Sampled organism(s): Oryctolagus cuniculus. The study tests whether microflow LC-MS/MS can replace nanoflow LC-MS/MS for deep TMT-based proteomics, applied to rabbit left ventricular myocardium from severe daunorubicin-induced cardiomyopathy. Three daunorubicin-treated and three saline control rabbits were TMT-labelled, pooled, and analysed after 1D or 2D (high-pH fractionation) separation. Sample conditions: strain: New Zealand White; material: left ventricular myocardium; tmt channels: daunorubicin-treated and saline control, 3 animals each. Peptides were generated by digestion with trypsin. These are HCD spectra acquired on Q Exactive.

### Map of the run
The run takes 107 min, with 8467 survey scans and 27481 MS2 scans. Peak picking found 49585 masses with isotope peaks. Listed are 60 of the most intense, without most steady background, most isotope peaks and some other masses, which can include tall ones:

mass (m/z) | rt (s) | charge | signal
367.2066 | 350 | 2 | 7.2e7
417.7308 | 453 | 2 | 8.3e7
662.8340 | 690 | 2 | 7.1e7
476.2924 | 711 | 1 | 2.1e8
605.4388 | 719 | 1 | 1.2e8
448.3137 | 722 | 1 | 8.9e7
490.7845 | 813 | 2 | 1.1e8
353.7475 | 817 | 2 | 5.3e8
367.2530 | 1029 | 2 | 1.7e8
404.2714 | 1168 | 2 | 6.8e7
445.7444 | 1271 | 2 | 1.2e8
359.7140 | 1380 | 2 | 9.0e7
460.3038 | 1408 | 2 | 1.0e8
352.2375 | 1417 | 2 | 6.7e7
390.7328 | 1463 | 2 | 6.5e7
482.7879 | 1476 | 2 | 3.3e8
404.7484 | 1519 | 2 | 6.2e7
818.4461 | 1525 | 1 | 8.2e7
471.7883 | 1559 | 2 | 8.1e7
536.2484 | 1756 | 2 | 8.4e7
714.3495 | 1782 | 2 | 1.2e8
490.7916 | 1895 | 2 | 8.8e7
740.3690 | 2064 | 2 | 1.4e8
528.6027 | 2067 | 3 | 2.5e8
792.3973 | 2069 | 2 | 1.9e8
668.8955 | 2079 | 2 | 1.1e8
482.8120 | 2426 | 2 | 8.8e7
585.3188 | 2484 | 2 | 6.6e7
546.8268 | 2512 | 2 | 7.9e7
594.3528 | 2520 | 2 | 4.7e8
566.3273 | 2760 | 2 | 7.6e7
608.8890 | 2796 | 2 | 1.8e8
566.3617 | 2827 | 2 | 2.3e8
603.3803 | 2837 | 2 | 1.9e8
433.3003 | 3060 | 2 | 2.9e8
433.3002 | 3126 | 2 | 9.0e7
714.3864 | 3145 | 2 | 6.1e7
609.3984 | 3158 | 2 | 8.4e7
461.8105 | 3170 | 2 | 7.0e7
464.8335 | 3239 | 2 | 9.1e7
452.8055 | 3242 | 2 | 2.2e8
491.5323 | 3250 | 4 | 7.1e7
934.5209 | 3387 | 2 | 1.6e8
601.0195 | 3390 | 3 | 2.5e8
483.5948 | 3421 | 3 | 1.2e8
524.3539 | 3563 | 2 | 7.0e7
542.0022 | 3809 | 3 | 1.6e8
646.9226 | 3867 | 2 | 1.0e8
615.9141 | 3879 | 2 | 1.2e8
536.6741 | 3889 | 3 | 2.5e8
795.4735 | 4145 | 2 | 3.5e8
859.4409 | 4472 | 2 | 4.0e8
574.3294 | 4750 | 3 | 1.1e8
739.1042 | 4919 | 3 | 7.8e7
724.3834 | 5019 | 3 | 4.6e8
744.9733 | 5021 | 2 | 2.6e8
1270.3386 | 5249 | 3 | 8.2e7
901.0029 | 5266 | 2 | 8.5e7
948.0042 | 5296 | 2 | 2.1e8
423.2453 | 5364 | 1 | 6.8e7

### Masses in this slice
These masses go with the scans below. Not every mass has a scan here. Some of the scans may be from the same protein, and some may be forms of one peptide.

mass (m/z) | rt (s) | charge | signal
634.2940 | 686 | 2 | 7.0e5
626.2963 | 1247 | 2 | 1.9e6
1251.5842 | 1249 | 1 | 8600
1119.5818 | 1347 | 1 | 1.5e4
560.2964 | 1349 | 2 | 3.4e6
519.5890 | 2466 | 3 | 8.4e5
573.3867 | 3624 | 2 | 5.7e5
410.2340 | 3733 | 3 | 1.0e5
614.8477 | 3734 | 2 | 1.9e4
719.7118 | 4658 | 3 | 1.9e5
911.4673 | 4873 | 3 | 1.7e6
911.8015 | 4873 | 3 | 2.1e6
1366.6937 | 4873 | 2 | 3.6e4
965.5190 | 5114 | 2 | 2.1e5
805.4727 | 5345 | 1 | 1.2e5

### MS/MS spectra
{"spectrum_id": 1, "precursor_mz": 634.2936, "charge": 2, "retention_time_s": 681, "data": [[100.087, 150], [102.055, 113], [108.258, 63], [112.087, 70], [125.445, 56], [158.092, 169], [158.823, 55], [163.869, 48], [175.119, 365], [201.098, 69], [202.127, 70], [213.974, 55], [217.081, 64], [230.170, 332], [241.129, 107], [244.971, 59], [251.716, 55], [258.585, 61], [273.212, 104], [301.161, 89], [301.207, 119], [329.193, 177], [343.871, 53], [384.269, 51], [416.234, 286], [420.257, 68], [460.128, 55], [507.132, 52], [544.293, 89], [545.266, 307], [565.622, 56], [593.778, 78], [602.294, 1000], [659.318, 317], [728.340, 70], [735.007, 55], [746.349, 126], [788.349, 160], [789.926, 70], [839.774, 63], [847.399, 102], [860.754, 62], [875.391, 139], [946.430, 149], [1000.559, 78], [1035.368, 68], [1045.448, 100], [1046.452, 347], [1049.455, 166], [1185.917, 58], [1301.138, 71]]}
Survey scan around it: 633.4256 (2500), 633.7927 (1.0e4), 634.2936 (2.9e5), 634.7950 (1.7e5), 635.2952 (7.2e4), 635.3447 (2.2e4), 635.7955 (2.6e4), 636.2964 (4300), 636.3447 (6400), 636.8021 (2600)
Explained peaks: y1 +R 175.119; b1 +[TMT6plex]-A 301.207; b2 +D 416.234; b3 +Q 544.293; b4 +D 659.318; b5 +S 746.349; b6 +E 875.391; b7 +A 946.430; y1-NH3 158.092; y3-CH4SO 329.193; y5-CH4SO 545.266; y7-CH4SO 788.349; b5-H2O 728.340; a1 273.212; a6 847.399; precursor-CH4SO++ 602.294; imm. E 102.055; imm. R-NH3 112.087; whole tag 230.170
First choice: [TMT6plex]-ADQDSEAM[Oxidation]R
Estimated probability: 0.99

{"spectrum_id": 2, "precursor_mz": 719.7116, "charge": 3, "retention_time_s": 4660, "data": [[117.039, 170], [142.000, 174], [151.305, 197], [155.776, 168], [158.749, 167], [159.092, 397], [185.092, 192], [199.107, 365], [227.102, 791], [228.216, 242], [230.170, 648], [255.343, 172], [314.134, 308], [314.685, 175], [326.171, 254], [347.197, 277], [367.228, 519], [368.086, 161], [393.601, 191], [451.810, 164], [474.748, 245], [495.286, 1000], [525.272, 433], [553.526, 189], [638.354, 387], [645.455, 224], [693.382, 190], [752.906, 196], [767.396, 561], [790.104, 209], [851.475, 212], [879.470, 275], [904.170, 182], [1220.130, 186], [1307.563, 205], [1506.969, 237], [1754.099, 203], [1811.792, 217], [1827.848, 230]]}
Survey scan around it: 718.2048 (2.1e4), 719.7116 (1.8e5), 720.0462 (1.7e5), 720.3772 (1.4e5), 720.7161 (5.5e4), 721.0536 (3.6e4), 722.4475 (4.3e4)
Explained peaks: y2 +C[Methylthio]K[TMT6plex] 525.272; y3 +L 638.354; y4 +E 767.396; b1 +[TMT6plex]-H 367.228; b2 +Q 495.286; b4 +PT 693.382; b4++ 347.197; b5 +W 879.470; b6-H2O++ 474.748; a5 851.475; internal SPE 314.134; internal PEV 326.171; imm. W 159.092; whole tag 230.170
First choice: [TMT6plex]-HQPTWSPEVVELC[Methylthio]K[TMT6plex]
Estimated probability: 0.99

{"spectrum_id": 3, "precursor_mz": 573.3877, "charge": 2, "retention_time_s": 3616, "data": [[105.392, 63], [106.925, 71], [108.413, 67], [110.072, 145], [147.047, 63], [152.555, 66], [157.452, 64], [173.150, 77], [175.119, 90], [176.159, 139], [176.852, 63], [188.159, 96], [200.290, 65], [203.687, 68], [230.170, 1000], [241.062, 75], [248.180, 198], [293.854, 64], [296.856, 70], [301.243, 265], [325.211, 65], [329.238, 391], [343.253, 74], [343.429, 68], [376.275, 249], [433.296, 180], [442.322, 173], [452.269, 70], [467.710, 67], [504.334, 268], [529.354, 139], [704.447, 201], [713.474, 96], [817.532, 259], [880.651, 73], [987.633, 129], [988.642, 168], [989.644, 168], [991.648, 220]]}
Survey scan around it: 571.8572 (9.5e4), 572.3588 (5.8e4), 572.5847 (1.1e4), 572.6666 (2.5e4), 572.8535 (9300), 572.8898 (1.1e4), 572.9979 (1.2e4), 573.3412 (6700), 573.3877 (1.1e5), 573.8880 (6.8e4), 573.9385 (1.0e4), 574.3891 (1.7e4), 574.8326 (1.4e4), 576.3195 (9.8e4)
Explained peaks: y1 +K[TMT6plex] 376.275; y2 +G 433.296; y3 +A 504.334; y5 +SI 704.447; y6 +L 817.532; b1 +[TMT6plex]-V 329.238; b2 +L 442.322; b3 +S 529.354; b5 +IA 713.474; a1 301.243; whole tag 230.170
First choice: [TMT6plex]-VLSIAGK[TMT6plex]
Estimated probability: 0.98

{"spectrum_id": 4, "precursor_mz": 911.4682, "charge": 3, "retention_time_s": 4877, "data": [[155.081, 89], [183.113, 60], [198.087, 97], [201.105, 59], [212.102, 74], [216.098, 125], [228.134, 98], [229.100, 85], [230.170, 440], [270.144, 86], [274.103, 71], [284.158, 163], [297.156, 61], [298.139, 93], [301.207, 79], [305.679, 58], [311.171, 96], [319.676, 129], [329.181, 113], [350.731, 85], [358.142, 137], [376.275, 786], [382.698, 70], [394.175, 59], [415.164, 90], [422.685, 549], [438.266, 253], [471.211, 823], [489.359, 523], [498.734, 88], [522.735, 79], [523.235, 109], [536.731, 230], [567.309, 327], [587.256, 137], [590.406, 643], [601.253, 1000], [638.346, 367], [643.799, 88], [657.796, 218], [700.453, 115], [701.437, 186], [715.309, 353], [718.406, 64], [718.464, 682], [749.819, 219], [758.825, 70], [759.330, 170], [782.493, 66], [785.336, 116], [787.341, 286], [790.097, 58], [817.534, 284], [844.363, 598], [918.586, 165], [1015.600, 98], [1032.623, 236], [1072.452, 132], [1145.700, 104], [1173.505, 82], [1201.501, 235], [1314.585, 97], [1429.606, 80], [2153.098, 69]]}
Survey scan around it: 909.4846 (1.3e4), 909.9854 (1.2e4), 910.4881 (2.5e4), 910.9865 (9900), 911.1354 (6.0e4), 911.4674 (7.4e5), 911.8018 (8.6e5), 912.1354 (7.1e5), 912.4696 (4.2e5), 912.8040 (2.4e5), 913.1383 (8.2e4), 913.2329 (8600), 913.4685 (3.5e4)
Explained peaks: y1 +K[TMT6plex] 376.275; y2 +L 489.359; y3 +T 590.406; y4 +Q 718.464; y5 +V 817.534; y6 +T 918.586; y7 +N 1032.623; y8 +L 1145.700; b1 +[TMT6plex]-A 301.207; b2 +H 438.266; b3 +E 567.309; b3++ 284.158; b4 +A 638.346; b4++ 319.676; b5 +C[Methylthio] 787.341; b5++ 394.175; b6 +G 844.363; b6++ 422.685; b7++ +P 471.211; b8 +M 1072.452; b8++ 536.731; b9 +E 1201.501; b9++ 601.253; b10 +I 1314.585; b10++ 657.796; b11 +D 1429.606; b11++ 715.309; b12++ +S 758.825; y4-H2O 700.453; y4-NH3 701.437; y4-H2O++ 350.731; y7-NH3 1015.600; b12-H2O++ 749.819; b13-H2O++ 785.336; a9 1173.505; internal GP 155.081; internal NT-H2O 198.087; internal PM-CO 201.105; internal NT 216.098; internal LN 228.134; internal PM 229.100; internal DSA 274.103; internal LNT-H2O 311.171; internal LNT 329.181; internal PME 358.142; internal GPME 415.164; whole tag 230.170
First choice: [TMT6plex]-AHEAC[Methylthio]GPMEIDSALNTVQTLK[TMT6plex]
Estimated probability: 0.99

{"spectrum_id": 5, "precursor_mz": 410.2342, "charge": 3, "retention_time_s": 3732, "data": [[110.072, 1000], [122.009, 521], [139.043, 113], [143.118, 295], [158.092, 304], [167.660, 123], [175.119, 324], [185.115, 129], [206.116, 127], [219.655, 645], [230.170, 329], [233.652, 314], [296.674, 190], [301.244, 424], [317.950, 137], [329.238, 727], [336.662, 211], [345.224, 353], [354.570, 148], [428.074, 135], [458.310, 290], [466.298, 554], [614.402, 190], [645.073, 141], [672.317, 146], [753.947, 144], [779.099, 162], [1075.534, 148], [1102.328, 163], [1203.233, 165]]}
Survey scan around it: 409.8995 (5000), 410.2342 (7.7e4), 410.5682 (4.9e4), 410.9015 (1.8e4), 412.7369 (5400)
Explained peaks: y1 +R 175.119; y3 +GL 345.224; y4 +L 458.310; y6 +GV 614.402; b1 +[TMT6plex]-V 329.238; b2 +H 466.298; b2++ 233.652; b4 +C[Methylthio]G 672.317; b4++ 336.662; y1-NH3 158.092; a1 301.244; imm. H 110.072; whole tag 230.170
First choice: [TMT6plex]-VHC[Methylthio]GVLGLR
Estimated probability: 0.99

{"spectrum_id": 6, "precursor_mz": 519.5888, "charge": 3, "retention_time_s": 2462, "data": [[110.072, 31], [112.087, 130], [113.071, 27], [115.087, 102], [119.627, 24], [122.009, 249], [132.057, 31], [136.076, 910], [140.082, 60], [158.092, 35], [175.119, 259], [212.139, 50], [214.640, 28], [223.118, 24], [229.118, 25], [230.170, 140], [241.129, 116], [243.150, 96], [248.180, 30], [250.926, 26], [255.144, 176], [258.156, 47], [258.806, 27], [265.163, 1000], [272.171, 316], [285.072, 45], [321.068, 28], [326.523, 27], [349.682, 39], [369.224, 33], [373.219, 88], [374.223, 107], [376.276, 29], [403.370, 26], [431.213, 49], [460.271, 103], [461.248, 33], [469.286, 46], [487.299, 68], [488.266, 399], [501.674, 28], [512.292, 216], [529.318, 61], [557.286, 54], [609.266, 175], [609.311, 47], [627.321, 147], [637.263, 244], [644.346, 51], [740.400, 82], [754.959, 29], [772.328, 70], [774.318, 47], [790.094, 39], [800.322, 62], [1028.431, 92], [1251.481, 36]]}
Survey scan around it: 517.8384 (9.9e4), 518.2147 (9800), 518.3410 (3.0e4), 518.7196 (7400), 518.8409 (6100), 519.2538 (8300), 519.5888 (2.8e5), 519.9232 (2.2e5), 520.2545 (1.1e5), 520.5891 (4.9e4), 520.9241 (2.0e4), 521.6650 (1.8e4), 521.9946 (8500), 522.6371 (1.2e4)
Explained peaks: y1 +R 175.119; y2 +P 272.171; y3++ +R 214.640; y4 +T 529.318; y4++ 265.163; y5 +D 644.346; b2 +[TMT6plex]-SG 374.223; b3 +N 488.266; b4 +C[Methylthio] 637.263; b5 +Y 800.322; b7 +LD 1028.431; y1-NH3 158.092; y2-NH3 255.144; y4-NH3 512.292; y5-NH3 627.321; y6-NH3 740.400; a3 460.271; a4 609.266; a5 772.328; internal LD 229.118; internal TR 258.156; internal GNC[Methylthio] 321.068; imm. R-NH3 112.087; imm. Y 136.076; whole tag 230.170
First choice: [TMT6plex]-SGNC[Methylthio]YLDTRPR
Estimated probability: 0.99

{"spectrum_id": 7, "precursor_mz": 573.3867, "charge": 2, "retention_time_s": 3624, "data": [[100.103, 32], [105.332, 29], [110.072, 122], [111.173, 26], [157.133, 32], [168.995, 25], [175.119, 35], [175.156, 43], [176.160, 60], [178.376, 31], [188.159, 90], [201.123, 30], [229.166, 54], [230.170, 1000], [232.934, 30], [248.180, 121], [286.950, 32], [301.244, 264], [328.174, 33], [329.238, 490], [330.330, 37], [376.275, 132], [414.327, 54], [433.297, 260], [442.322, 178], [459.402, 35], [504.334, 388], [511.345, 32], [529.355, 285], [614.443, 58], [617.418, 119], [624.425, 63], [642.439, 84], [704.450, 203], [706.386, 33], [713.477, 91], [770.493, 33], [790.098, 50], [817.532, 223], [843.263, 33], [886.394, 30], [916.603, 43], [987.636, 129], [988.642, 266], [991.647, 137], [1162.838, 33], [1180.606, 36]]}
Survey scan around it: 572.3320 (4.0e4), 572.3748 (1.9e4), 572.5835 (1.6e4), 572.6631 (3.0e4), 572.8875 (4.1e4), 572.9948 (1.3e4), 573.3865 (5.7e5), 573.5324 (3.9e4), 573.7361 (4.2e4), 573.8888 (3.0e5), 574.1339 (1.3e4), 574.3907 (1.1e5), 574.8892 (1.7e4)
Same precursor as scan 3 and at about the same time. Recurring here: scan 3's b2, b3, b5, y1, y2, y3, y5 and y6.
Explained peaks: y1 +K[TMT6plex] 376.275; y2 +G 433.297; y3 +A 504.334; y4 +I 617.418; y5 +S 704.450; y6 +L 817.532; b1 +[TMT6plex]-V 329.238; b2 +L 442.322; b3 +S 529.355; b4 +I 642.439; b5 +A 713.477; b6 +G 770.493; b3-H2O 511.345; b4-H2O 624.425; a1 301.244; a2 414.327; a4 614.443; internal LS 201.123; whole tag 230.170
First choice: [TMT6plex]-VLSIAGK[TMT6plex]
Estimated probability: 0.99

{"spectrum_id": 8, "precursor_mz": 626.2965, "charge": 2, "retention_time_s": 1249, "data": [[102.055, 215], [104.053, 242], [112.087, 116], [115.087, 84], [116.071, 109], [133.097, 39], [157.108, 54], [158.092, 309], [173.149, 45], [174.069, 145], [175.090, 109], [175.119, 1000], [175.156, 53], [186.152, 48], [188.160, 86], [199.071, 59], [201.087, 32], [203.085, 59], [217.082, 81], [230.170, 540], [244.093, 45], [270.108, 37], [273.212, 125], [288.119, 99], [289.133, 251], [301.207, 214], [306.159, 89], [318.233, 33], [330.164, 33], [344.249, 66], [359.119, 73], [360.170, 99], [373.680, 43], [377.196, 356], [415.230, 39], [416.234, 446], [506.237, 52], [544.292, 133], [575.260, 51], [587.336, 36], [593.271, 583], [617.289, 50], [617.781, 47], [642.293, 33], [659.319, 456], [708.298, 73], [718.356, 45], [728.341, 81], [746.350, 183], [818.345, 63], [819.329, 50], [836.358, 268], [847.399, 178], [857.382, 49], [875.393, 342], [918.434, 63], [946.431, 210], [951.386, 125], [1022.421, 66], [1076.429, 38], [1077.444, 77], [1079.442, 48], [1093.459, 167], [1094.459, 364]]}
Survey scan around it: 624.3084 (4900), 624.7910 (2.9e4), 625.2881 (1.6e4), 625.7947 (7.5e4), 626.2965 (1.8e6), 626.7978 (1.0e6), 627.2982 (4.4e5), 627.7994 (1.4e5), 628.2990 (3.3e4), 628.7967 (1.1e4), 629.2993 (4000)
Relative to scan 1, the neutral mass is about 15.99 Da lighter. Shared peaks include scan 1's b1, b2, b3, b4, b5, b6, b7 and y1.
Explained peaks: y1 +R 175.119; y2 +M 306.159; y3 +A 377.196; y4 +E 506.237; y5 +S 593.271; y6 +D 708.298; y7 +Q 836.358; y8 +D 951.386; b1 +[TMT6plex]-A 301.207; b2 +D 416.234; b3 +Q 544.292; b4 +D 659.319; b5 +S 746.350; b6 +E 875.393; b7 +A 946.431; y1-H2O 157.108; y1-NH3 158.092; y2-NH3 289.133; y3-NH3 360.170; y5-H2O 575.260; y7-H2O 818.345; y7-NH3 819.329; b4-NH3 642.293; b5-H2O 728.341; b6-H2O 857.382; a1 273.212; a5 718.356; a6 847.399; a7 918.434; precursor-H2O++ 617.289; precursor-NH3++ 617.781; internal AM-CO 175.090; internal SE-H2O 199.071; internal EA 201.087; internal AM 203.085; internal SE 217.082; internal DQ 244.093; internal SEA-H2O 270.108; internal SEA 288.119; internal DQD 359.119; imm. E 102.055; imm. M 104.053; imm. R-NH3 112.087; whole tag 230.170
First choice: [TMT6plex]-ADQDSEAMR
Estimated probability: 0.99

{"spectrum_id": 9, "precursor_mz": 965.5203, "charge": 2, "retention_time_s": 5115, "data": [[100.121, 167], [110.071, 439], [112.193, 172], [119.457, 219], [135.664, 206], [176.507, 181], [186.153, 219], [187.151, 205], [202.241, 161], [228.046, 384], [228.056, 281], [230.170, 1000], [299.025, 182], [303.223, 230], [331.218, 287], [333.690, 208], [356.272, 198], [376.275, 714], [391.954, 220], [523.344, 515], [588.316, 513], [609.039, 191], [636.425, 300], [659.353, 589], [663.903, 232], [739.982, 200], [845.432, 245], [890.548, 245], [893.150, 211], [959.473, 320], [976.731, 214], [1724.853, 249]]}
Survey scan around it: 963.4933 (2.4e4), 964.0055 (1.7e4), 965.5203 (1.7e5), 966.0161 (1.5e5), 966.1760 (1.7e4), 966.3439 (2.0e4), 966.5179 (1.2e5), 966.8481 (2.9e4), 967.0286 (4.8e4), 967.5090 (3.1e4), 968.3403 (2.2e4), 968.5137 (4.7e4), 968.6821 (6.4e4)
Explained peaks: y1 +K[TMT6plex] 376.275; y2 +F 523.344; y3 +I 636.425; b1 +[TMT6plex]-T 331.218; b3 +QE 588.316; b4 +A 659.353; b5 +W 845.432; b6 +N 959.473; a1 303.223; whole tag 230.170
First choice: [TMT6plex]-TQEAWNMFGIFK[TMT6plex]
Estimated probability: 0.99

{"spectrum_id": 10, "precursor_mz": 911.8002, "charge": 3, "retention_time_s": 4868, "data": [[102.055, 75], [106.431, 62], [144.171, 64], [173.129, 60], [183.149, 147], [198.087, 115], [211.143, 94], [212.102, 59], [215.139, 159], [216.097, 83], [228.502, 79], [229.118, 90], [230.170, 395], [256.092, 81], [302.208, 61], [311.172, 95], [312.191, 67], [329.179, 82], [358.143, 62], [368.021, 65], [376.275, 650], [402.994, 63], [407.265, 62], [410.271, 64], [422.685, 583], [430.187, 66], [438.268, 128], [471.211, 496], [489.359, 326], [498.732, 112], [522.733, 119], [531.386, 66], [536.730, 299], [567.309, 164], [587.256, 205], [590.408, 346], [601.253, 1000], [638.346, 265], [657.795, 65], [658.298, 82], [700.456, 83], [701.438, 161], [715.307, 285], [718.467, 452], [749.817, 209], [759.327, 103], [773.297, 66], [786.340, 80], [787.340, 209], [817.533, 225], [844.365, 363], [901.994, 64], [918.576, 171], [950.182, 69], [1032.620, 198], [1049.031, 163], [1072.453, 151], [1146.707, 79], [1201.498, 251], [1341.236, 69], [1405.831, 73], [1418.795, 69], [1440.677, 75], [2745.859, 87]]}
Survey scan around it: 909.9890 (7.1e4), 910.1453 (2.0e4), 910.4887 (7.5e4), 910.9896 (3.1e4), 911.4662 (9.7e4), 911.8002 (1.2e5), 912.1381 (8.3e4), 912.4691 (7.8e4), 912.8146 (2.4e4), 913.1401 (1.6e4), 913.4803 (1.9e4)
Explained peaks: y1 +K[TMT6plex] 376.275; y2 +L 489.359; y3 +T 590.408; y4 +Q 718.467; y5 +V 817.533; y6 +T 918.576; y7 +N 1032.620; y11 1418.795; b2 +[TMT6plex]-AH 438.268; b3 +E 567.309; b4 +A 638.346; b5 +C[Methylthio] 787.340; b6 +G 844.365; b6++ 422.685; b7++ +P 471.211; b8 +M 1072.453; b8++ 536.730; b9 +E 1201.498; b9++ 601.253; b10++ +I 657.795; b11++ +D 715.307; y4-H2O 700.456; y4-NH3 701.438; b12-H2O++ 749.817; a2 410.271; internal NT-H2O 198.087; internal TL 215.139; internal NT 216.097; internal ID 229.118; internal LNT-H2O 311.172; internal LNT 329.179; internal PME 358.143; imm. E 102.055; whole tag 230.170; b10++ iso1 658.298
First choice: [TMT6plex]-AHEAC[Methylthio]GPMEIDSALNTVQTLK[TMT6plex] via the M+1 peak
Estimated probability: 0.99

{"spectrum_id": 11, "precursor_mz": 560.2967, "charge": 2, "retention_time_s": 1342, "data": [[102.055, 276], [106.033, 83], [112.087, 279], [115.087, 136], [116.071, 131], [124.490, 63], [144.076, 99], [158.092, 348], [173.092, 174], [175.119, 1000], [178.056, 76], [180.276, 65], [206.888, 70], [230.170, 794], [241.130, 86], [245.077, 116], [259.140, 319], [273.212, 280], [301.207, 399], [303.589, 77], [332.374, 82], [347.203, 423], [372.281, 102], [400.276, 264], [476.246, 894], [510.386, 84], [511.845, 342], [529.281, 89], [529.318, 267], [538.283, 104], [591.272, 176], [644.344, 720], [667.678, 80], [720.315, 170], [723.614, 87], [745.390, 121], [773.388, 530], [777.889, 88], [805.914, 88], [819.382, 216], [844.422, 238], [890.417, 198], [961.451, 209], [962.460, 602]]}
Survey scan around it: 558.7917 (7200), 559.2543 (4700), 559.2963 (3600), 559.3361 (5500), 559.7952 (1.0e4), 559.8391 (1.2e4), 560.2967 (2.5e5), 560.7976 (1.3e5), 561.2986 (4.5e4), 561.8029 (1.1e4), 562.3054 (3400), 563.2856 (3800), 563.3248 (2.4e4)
Explained peaks: y1 +R 175.119; y3 +AT 347.203; y4 +E 476.246; y5 +D 591.272; y6 +E 720.315; y7 +V 819.382; b1 +[TMT6plex]-A 301.207; b2 +V 400.276; b3 +E 529.318; b4 +D 644.344; b5 +E 773.388; b6 +A 844.422; y1-NH3 158.092; y2-NH3 259.140; a1 273.212; a2 372.281; a5 745.390; internal AT 173.092; internal ED 245.077; imm. E 102.055; imm. R-NH3 112.087; whole tag 230.170
First choice: [TMT6plex]-AVEDEATR
Estimated probability: 0.99

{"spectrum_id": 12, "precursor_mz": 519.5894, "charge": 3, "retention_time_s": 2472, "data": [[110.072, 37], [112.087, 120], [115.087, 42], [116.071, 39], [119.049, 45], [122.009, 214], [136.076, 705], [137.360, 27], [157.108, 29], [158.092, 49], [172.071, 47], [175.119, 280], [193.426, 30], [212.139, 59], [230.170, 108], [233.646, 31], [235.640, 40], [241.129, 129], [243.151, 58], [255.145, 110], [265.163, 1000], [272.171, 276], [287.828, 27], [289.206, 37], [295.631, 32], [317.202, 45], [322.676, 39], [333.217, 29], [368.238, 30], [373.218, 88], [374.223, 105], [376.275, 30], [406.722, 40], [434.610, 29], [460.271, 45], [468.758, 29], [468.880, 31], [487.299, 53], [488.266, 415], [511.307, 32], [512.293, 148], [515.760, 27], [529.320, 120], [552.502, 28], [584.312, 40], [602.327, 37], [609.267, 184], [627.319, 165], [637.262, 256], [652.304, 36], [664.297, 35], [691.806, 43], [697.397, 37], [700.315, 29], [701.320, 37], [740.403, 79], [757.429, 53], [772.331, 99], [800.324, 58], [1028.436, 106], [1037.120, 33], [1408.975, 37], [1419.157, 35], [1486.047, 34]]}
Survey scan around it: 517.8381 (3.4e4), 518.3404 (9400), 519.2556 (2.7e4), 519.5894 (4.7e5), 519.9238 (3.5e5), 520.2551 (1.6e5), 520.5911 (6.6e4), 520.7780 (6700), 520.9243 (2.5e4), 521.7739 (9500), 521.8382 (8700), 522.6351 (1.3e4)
Same precursor as scan 6 and at about the same time. Recurring here: scan 6's b3, b4, b5, b7, y1, y2, y4 and y4++.
Explained peaks: y1 +R 175.119; y2 +P 272.171; y4 +TR 529.320; y4++ 265.163; y5++ +D 322.676; y6 +L 757.429; b1 +[TMT6plex]-S 317.202; b2 +G 374.223; b3 +N 488.266; b4 +C[Methylthio] 637.262; b5 +Y 800.324; b7 +LD 1028.436; y1-H2O 157.108; y1-NH3 158.092; y2-NH3 255.145; y4-H2O 511.307; y4-NH3 512.293; y5-NH3 627.319; y6-NH3 740.403; a1 289.206; a3 460.271; a4 609.267; a5 772.331; internal GN 172.071; imm. R-NH3 112.087; imm. Y 136.076; whole tag 230.170
First choice: [TMT6plex]-SGNC[Methylthio]YLDTRPR
Estimated probability: 0.99

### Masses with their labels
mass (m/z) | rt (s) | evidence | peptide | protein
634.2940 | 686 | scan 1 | [TMT6plex]-ADQDSEAM[Oxidation]R | TLN2
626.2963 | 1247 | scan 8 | [TMT6plex]-ADQDSEAMR | TLN2
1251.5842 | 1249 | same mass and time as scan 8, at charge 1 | [TMT6plex]-ADQDSEAMR | TLN2
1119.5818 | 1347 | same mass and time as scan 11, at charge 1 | [TMT6plex]-AVEDEATR | TLN2
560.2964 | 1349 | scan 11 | [TMT6plex]-AVEDEATR | TLN2
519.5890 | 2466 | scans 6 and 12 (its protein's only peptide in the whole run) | [TMT6plex]-SGNC[Methylthio]YLDTRPR | FBN1 (rests on one peptide)
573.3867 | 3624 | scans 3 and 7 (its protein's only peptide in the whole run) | [TMT6plex]-VLSIAGK[TMT6plex] | SPEG (rests on one peptide)
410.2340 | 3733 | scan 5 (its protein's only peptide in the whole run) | [TMT6plex]-VHC[Methylthio]GVLGLR | ADCY5 (rests on one peptide)
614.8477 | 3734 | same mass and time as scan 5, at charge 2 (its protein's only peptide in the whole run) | [TMT6plex]-VHC[Methylthio]GVLGLR | ADCY5 (rests on one peptide)
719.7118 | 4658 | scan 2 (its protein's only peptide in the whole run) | [TMT6plex]-HQPTWSPEVVELC[Methylthio]K[TMT6plex] | ADA (rests on one peptide)
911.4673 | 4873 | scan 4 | [TMT6plex]-AHEAC[Methylthio]GPMEIDSALNTVQTLK[TMT6plex] | TLN2
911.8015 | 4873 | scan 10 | [TMT6plex]-AHEAC[Methylthio]GPMEIDSALNTVQTLK[TMT6plex] via the M+1 peak | TLN2
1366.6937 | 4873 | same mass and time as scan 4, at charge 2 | [TMT6plex]-AHEAC[Methylthio]GPMEIDSALNTVQTLK[TMT6plex] | TLN2
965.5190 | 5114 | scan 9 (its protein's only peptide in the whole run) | [TMT6plex]-TQEAWNMFGIFK[TMT6plex] | Small ribosomal subunit protein mS39 (G1SYR2) (rests on one peptide)
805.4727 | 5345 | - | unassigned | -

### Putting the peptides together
- Scans 1, 4, 8, 10 and 11: 3 peptides of Talin 2 (TLN2, G1T4P7). These scans cover residues 1043-1063, 2129-2136 and 2441-2449 of its 2536 residues.